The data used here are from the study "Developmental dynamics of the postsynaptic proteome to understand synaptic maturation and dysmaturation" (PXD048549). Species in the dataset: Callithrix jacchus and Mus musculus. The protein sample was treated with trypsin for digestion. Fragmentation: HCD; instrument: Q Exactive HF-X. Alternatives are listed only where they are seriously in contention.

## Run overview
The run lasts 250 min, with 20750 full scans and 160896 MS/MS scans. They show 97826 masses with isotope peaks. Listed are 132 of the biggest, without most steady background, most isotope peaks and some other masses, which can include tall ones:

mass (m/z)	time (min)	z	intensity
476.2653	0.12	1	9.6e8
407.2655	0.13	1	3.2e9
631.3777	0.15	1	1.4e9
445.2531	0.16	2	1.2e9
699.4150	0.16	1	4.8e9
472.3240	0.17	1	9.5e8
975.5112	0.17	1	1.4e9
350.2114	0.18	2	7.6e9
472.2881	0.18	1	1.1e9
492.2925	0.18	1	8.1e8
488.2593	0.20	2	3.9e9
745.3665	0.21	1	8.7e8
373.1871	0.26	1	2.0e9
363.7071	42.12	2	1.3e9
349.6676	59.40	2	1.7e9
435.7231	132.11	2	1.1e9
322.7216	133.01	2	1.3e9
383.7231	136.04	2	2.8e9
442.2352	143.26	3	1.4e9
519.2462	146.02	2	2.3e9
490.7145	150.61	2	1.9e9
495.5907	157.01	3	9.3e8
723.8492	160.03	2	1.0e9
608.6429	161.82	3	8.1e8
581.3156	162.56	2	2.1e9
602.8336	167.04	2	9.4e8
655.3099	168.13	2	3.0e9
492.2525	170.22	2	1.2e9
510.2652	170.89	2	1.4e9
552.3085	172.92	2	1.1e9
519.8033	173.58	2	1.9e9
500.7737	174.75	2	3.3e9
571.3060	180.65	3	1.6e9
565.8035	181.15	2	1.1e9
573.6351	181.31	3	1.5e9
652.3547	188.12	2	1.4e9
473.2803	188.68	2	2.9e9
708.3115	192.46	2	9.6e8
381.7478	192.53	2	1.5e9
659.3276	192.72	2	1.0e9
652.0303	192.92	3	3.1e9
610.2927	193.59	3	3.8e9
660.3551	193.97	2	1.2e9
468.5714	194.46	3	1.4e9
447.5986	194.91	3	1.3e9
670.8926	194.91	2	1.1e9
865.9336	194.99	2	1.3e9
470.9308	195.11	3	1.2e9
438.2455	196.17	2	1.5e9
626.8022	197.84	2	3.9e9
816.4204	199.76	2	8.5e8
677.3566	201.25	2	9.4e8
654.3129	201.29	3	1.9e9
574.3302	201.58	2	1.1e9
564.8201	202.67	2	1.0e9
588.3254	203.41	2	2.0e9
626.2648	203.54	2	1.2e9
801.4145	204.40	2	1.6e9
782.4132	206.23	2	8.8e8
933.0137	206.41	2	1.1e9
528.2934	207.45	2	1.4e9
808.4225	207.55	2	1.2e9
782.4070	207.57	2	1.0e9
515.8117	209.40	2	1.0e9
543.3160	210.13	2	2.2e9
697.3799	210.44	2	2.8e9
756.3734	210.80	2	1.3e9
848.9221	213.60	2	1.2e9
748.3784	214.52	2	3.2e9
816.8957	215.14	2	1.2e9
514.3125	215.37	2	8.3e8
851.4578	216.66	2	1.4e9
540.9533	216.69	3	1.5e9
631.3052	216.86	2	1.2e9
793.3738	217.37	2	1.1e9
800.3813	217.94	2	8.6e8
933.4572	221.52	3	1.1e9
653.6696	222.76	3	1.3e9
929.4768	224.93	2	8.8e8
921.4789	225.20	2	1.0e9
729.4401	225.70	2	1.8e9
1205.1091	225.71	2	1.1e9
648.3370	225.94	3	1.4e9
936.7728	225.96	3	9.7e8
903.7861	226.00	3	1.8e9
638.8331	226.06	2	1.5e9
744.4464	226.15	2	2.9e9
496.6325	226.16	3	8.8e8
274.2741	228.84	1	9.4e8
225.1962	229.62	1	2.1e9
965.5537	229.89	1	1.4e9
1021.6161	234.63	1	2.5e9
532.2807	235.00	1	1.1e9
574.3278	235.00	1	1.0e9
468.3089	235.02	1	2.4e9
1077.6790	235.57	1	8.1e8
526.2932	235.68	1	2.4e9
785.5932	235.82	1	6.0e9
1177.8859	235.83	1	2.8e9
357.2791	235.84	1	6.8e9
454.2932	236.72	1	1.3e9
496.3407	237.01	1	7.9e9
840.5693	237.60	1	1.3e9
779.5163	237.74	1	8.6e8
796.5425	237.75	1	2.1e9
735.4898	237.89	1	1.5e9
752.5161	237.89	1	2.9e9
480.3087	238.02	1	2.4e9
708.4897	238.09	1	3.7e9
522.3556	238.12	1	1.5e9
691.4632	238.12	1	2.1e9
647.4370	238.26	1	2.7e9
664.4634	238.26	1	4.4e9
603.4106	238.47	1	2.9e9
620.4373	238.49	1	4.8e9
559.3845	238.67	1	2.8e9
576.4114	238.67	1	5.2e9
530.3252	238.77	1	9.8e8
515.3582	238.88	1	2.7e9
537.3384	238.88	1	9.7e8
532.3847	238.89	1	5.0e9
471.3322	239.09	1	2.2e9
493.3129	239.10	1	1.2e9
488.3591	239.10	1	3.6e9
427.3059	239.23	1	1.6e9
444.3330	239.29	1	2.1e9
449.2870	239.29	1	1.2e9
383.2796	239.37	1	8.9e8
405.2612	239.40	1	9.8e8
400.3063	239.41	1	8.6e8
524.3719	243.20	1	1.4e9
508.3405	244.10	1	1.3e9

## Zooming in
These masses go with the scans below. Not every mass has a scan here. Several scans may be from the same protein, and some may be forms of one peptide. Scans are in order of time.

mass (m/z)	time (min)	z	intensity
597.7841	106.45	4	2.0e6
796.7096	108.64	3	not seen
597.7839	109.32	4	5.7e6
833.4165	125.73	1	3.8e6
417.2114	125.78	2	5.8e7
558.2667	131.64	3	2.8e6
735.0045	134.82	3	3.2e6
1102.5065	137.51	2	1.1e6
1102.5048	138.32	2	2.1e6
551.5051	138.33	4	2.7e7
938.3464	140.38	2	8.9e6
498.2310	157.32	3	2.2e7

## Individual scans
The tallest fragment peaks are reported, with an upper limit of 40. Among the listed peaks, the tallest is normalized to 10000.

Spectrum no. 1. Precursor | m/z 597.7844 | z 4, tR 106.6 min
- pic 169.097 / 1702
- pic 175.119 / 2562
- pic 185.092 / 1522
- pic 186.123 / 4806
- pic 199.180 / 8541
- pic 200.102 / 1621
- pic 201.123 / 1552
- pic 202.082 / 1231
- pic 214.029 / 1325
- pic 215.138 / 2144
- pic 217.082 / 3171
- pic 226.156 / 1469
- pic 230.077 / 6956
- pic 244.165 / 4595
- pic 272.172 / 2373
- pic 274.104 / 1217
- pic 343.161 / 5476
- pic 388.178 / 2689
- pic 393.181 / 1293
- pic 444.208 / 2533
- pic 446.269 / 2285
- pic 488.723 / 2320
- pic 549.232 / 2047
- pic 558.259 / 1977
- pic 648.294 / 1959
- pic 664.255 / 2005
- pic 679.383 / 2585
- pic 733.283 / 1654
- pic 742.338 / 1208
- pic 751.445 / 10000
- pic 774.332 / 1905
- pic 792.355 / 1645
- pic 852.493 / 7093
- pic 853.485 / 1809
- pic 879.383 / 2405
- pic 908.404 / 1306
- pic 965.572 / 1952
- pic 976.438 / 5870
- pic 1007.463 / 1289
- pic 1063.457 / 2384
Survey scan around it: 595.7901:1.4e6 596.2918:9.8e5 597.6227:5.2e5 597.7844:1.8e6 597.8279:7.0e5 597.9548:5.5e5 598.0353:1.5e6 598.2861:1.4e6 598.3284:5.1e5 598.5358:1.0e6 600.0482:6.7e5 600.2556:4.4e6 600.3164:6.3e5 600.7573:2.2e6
Best match: GKSDPYHATTGPLSPSKDC[Carboxymethyl]GSPK
Probability: 99%
Protein: Gap junction protein (GJA1, A0A5F4W909)
Peak assignments: y2 at 244.165; y5 at 549.232; y6 at 664.255; y7 at 792.355; y8 at 879.383; y9 at 976.438; y9^2+ at 488.723; y10 at 1063.457; y13^3+ at 444.208; b2 at 186.123; b4 at 388.178; b6 at 648.294; b7^2+ at 393.181; b11^2+ at 558.259; y2-H2O at 226.156; y7-H2O at 774.332; b2-NH3 at 169.097

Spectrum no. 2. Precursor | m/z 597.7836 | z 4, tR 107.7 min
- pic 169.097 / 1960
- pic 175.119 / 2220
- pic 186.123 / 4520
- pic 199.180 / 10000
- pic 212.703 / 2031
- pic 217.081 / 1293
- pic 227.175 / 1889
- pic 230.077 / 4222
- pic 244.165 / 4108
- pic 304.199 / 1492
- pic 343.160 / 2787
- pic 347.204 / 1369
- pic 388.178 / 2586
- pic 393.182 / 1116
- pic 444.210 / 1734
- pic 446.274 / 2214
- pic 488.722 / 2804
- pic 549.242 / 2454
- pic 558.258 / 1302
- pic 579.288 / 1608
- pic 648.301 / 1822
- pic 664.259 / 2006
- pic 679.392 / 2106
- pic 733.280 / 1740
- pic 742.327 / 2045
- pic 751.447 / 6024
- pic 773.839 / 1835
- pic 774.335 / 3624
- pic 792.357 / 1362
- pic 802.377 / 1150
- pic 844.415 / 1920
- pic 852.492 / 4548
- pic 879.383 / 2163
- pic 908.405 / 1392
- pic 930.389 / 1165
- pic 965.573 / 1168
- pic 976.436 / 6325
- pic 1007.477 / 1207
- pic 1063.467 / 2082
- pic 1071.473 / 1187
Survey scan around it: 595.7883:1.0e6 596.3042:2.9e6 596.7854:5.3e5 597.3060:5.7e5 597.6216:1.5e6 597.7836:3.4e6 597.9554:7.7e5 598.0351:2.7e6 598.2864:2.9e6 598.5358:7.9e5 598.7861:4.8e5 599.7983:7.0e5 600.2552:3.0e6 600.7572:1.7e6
The same precursor as scan 1. The peaks in common include scan 1's y2, y6, y7, y8, y9, y9^2+, y10 and y13^3+.
Best match: GKSDPYHATTGPLSPSKDC[Carboxymethyl]GSPK
Probability: 99%
Protein: Gap junction protein (GJA1, A0A5F4W909)
Peak assignments: y2 at 244.165; y6 at 664.259; y7 at 792.357; y8 at 879.383; y9 at 976.436; y9^2+ at 488.722; y10 at 1063.467; y13^3+ at 444.210; y16^2+ at 802.377; b2 at 186.123; b4 at 388.178; b6 at 648.301; b7^2+ at 393.182; b11^2+ at 558.258; y7-H2O at 774.335; b2-NH3 at 169.097
Another precursor seems to contribute: NDITPLHVASK [z=2] - b2 at 230.077; b3 at 343.160; y7 at 751.447; y8 at 852.492; y9 at 965.573

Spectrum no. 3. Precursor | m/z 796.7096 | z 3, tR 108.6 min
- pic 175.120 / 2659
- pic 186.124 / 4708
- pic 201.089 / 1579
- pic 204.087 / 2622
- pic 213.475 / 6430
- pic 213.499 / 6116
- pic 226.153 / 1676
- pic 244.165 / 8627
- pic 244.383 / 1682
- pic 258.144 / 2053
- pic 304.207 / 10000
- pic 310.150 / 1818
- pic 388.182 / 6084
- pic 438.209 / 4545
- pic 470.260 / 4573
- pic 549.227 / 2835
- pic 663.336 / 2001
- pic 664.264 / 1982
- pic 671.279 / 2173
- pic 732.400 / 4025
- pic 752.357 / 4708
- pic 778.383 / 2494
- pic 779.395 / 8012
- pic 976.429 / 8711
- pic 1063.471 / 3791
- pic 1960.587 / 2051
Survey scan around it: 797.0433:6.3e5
Same neutral mass as scan 1, at another charge, but 2 min later. The peaks in common include that scan's b2, b4, y2, y5, y6, y9 and y10.
Best match: GKSDPYHATTGPLSPSKDC[Carboxymethyl]GSPK
Probability: 90%
Protein: Gap junction protein (GJA1, A0A5F4W909)
Peak assignments: y2 at 244.165; y5 at 549.227; y6 at 664.264; y9 at 976.429; y10 at 1063.471; b2 at 186.124; b4 at 388.182; b13^2+ at 663.336; y2-H2O at 226.153; internal-HAT at 310.150

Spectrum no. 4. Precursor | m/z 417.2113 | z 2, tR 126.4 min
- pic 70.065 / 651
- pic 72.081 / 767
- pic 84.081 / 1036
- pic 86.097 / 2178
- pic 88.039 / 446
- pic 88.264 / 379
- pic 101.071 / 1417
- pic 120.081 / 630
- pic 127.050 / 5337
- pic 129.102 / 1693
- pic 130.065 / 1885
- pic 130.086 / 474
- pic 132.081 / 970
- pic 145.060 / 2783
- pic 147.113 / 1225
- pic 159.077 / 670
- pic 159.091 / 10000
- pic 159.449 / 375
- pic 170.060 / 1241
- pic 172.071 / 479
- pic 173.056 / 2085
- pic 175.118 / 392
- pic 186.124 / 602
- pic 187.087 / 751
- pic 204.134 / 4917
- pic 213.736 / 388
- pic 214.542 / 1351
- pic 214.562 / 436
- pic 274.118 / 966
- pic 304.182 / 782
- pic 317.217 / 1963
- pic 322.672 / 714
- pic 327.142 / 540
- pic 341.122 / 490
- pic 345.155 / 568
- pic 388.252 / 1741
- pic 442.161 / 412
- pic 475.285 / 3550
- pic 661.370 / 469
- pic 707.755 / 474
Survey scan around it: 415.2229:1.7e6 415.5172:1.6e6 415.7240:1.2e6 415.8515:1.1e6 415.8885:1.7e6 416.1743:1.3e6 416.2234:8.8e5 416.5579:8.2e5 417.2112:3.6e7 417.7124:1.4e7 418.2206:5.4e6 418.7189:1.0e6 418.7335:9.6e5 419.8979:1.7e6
Best match: GDWSALGK
Probability: 99%
Protein: Gap junction protein (GJA1, A0A5F4W909)
Peak assignments: y1 at 147.113; y2 at 204.134; y3 at 317.217; y4 at 388.252; y5 at 475.285; y6 at 661.370; b2 at 173.056; y1-H2O at 129.102; y1-NH3 at 130.086; y2-H2O at 186.124; y6-NH3^2+ at 322.672; b3-H2O at 341.122; a2 at 145.060; internal-SA at 159.077; internal-WS at 274.118; internal-WSA at 345.155; imm(K-NH3) at 84.081; imm(L/I) at 86.097; imm(D) at 88.039; imm(W) at 159.091

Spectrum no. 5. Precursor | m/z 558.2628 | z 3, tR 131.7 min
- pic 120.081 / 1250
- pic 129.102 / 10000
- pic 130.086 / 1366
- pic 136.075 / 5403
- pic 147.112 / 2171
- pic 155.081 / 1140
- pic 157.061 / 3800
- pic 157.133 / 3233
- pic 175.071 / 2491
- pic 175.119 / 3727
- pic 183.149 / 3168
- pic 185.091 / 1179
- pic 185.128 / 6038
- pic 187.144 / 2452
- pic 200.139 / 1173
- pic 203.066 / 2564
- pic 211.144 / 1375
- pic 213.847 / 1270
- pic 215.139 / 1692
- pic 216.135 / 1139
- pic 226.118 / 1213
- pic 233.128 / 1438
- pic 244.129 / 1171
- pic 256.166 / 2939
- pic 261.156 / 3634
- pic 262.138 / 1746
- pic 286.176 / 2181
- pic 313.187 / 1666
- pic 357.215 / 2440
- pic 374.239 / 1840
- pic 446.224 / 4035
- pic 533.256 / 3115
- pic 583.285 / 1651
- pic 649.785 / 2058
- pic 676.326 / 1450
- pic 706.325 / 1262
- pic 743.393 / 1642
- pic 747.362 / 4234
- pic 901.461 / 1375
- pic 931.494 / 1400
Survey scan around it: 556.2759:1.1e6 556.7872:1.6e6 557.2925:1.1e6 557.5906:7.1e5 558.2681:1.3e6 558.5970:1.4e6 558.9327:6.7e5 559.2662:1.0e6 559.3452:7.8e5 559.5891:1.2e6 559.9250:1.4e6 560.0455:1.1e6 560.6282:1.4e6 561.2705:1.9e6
Best match: SDPYHATTGPLSPSKD
Probability: 90%
Protein: Gap junction protein (GJA1, A0A5F4W909)
Peak assignments: y2 at 262.138; y4 at 446.224; y5 at 533.256; y7 at 743.393; y9 at 901.461; b2 at 203.066; b14^2+ at 706.325; y2-H2O at 244.129; a2 at 175.071; internal-PSK at 313.187; imm(Y) at 136.075

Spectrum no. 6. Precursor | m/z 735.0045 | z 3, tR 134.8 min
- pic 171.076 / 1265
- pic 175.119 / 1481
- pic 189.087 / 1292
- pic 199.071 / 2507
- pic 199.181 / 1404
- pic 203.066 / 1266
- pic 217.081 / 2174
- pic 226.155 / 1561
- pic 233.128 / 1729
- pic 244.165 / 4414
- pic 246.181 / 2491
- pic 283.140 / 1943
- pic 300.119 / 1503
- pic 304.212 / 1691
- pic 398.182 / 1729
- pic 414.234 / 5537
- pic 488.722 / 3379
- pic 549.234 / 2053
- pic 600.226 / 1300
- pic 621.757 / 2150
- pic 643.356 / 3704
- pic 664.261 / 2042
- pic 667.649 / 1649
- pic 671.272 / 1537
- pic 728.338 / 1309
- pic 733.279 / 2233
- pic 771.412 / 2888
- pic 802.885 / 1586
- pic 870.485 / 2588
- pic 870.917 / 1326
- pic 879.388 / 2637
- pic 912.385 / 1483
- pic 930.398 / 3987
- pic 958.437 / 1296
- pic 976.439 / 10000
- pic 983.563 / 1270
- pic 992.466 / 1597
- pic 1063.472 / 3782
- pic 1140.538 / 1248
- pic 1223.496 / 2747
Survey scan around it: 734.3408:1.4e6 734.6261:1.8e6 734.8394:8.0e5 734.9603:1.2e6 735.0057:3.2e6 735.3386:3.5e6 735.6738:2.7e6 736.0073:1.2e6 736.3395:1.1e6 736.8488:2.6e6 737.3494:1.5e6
Against scan 2, the neutral mass is about 185.11 Da lighter. Recurring here: scan 2's y2, y6, y8, y9, y9^2+ and y10. Moved by the same mass: scan 2's b4 to 203.066 (b2 here).
Best match: SDPYHATTGPLSPSKDC[Carboxymethyl]GSPK
Probability: 99%
Protein: Gap junction protein (GJA1, A0A5F4W909)
Peak assignments: y2 at 244.165; y5 at 549.234; y6 at 664.261; y8 at 879.388; y9 at 976.439; y9^2+ at 488.722; y10 at 1063.472; y17^2+ at 870.917; y19^3+ at 667.649; b2 at 203.066; b3 at 300.119; b6 at 671.272; b9 at 930.398; b11 at 1140.538; y2-H2O at 226.155; y9-H2O at 958.437; y19-NH3^2+ at 992.466; b9-H2O at 912.385; internal-PYH at 398.182

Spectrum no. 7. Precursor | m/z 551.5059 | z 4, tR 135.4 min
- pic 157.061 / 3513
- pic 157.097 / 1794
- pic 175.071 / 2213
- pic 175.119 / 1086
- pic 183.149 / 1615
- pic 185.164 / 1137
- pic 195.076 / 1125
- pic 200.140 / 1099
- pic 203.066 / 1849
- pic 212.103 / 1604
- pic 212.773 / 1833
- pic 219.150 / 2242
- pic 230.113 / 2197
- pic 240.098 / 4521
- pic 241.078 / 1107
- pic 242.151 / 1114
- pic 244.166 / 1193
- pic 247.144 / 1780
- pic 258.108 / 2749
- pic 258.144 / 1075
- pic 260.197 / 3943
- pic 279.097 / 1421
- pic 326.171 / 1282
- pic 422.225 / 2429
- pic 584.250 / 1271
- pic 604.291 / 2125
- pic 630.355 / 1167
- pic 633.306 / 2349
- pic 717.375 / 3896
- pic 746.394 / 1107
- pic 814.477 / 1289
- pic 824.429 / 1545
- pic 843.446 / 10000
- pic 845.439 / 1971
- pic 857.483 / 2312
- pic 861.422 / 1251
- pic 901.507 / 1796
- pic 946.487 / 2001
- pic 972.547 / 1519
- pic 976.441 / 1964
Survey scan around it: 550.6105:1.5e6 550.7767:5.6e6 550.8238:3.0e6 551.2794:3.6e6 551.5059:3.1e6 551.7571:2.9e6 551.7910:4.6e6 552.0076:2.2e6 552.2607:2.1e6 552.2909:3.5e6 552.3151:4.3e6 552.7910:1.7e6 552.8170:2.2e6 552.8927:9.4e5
The same neutral mass as scan 6, in a different charge state. Shared peaks include that scan's b2, y2 and y9.
Best match: SDPYHATTGPLSPSKDC[Carboxymethyl]GSPK
Probability: 60%
Protein: Gap junction protein (GJA1, A0A5F4W909), if the peptide is right
Peak assignments: y2 at 244.166; y9 at 976.441; b2 at 203.066; y3-H2O^2+ at 157.097; a2 at 175.071

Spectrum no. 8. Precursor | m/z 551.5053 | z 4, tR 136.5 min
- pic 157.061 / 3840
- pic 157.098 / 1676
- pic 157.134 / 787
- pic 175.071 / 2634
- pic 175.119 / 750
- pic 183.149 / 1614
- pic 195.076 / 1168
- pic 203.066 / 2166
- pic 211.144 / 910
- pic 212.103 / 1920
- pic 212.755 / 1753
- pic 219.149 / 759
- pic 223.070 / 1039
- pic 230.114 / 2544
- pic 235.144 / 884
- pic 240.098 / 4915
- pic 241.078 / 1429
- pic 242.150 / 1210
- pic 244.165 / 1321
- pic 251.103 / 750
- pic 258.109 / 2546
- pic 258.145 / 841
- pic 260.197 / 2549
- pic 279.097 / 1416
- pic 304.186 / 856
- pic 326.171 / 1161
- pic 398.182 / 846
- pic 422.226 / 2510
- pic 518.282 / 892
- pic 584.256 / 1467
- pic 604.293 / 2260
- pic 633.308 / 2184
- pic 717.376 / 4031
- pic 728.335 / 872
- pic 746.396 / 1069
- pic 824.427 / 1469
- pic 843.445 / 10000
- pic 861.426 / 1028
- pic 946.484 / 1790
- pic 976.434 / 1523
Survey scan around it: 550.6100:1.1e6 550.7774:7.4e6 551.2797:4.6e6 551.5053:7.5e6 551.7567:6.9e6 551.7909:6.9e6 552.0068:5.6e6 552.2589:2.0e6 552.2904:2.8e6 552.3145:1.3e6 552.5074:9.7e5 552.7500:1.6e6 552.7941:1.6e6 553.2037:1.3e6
The same neutral mass as scan 6, at another charge, but 2 min later. Shared peaks include that scan's b2, y2 and y9.
Best match: SDPYHATTGPLSPSKDC[Carboxymethyl]GSPK
Probability: 60%
Protein: Gap junction protein (GJA1, A0A5F4W909), if the peptide is right
Peak assignments: y2 at 244.165; y9 at 976.434; b2 at 203.066; y3-H2O^2+ at 157.098; a2 at 175.071
Another precursor seems to contribute: EQPLDEELK [z=2] - b2 at 258.109; y2 at 260.197; y4 at 518.282; y5 at 633.308; y6 at 746.396; y7 at 843.445

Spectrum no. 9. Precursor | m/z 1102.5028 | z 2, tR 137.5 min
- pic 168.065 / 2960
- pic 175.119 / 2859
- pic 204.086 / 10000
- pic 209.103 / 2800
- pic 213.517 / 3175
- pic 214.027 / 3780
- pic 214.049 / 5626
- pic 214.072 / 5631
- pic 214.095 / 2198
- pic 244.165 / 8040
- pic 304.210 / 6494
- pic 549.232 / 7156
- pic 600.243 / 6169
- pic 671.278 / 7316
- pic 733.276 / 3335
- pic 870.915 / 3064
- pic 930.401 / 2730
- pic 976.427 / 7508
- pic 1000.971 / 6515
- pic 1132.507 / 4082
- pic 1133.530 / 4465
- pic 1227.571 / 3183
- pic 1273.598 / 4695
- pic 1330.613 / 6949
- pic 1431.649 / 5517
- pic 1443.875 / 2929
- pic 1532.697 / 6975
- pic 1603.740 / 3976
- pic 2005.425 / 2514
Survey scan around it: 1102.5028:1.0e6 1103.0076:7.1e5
Best match: SDPYHATTGPLSPSKDC[Carboxymethyl]GSPK isolated at M+1
Probability: 90%
Protein: Gap junction protein (GJA1, A0A5F4W909)
Peak assignments: y2 at 244.165; y5 at 549.232; y9 at 976.427; y12 at 1273.598; y13 at 1330.613; y15 at 1532.697; y16 at 1603.740; y17^2+ at 870.915; y19^2+ at 1000.971; b5 at 600.243; b6 at 671.278; b9 at 930.401; b12 at 1227.571; internal-HA at 209.103

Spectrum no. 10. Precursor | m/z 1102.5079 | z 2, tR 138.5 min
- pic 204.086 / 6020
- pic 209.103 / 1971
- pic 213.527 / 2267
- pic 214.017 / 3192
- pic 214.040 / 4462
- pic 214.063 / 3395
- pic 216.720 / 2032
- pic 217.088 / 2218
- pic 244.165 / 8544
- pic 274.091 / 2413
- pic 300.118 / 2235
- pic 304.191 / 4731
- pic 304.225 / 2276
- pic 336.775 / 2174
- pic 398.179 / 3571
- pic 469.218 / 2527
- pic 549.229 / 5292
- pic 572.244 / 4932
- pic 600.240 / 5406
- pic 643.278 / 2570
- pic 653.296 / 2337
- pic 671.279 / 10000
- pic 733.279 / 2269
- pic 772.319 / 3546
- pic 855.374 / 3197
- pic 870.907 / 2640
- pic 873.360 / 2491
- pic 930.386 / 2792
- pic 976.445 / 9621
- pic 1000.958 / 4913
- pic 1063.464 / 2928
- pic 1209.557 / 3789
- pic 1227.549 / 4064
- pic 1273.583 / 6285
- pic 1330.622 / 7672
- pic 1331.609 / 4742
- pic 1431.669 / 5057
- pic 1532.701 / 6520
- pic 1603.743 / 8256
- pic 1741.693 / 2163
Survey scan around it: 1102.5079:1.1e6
Best match: SDPYHATTGPLSPSKDC[Carboxymethyl]GSPK isolated at M+1
Probability: 99%
Protein: Gap junction protein (GJA1, A0A5F4W909)
Peak assignments: y2 at 244.165; y5 at 549.229; y9 at 976.445; y10 at 1063.464; y12 at 1273.583; y13 at 1330.622; y14 at 1431.669; y15 at 1532.701; y16 at 1603.743; y17^2+ at 870.907; y19^2+ at 1000.958; b3 at 300.118; b5 at 600.240; b6 at 671.279; b7 at 772.319; b8 at 873.360; b9 at 930.386; b12 at 1227.549; b8-H2O at 855.374; b12-H2O at 1209.557; a5 at 572.244; a6 at 643.278; internal-HA at 209.103; internal-PYH at 398.179; internal-PYHA at 469.218

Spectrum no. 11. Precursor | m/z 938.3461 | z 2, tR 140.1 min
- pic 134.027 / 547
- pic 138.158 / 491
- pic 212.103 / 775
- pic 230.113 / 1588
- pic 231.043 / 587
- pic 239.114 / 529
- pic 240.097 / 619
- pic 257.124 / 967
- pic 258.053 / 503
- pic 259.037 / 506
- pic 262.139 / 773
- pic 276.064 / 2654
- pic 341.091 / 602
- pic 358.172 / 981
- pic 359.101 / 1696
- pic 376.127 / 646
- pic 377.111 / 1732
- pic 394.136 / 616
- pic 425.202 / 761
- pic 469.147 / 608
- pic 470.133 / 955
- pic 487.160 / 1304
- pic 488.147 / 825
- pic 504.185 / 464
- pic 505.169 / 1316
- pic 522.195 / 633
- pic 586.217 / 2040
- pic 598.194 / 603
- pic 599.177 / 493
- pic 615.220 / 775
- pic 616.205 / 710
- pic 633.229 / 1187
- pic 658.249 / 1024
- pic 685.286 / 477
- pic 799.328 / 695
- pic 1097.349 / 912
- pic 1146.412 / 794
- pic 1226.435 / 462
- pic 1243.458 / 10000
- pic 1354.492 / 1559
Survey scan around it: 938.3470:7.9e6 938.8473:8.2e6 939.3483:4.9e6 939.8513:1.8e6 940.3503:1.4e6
Best match: C[Carboxymethyl]NTQQPGC[Carboxymethyl]ENVC[Carboxymethyl]YDK
Probability: 99%
Protein: Gap junction protein (GJA1, A0A5F4W909)
Peak assignments: y2 at 262.139; y3 at 425.202; y4 at 586.217; y5 at 685.286; y6 at 799.328; y9 at 1146.412; y10 at 1243.458; b2 at 276.064; b3 at 377.111; b4 at 505.169; b5 at 633.229; y10-NH3 at 1226.435; y11-NH3 at 1354.492; b2-H2O at 258.053; b2-NH3 at 259.037; b3-H2O at 359.101; b4-H2O at 487.160; b4-NH3 at 488.147; b5-H2O at 615.220; b5-NH3 at 616.205; a1 at 134.027; internal-TQ-H2O at 212.103; internal-TQ at 230.113; internal-QQ at 257.124; internal-TQQ at 358.172; internal-PGC[Carboxymethyl]ENV at 658.249

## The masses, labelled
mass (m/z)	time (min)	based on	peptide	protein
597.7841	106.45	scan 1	GKSDPYHATTGPLSPSKDC[Carboxymethyl]GSPK	GJA1
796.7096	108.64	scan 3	GKSDPYHATTGPLSPSKDC[Carboxymethyl]GSPK	GJA1
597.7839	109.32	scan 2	GKSDPYHATTGPLSPSKDC[Carboxymethyl]GSPK	GJA1
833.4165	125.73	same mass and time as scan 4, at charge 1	GDWSALGK	GJA1
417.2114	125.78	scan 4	GDWSALGK	GJA1
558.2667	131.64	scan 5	SDPYHATTGPLSPSKD	GJA1
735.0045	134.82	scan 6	SDPYHATTGPLSPSKDC[Carboxymethyl]GSPK	GJA1
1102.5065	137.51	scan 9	SDPYHATTGPLSPSKDC[Carboxymethyl]GSPK isolated at M+1	GJA1
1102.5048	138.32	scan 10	SDPYHATTGPLSPSKDC[Carboxymethyl]GSPK isolated at M+1	GJA1
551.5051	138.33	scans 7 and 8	SDPYHATTGPLSPSKDC[Carboxymethyl]GSPK (uncertain)	GJA1, if the peptide is right
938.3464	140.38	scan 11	C[Carboxymethyl]NTQQPGC[Carboxymethyl]ENVC[Carboxymethyl]YDK	GJA1
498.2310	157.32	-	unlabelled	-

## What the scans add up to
- Scans 1, 2, 3, 4, 5, 6, 9, 10 and 11: 5 peptides of Gap junction protein (GJA1, A0A5F4W909). These scans cover residues 15-22, 67-81 and 255-277 of its 395 residues. Scans 7 and 8 may belong here too.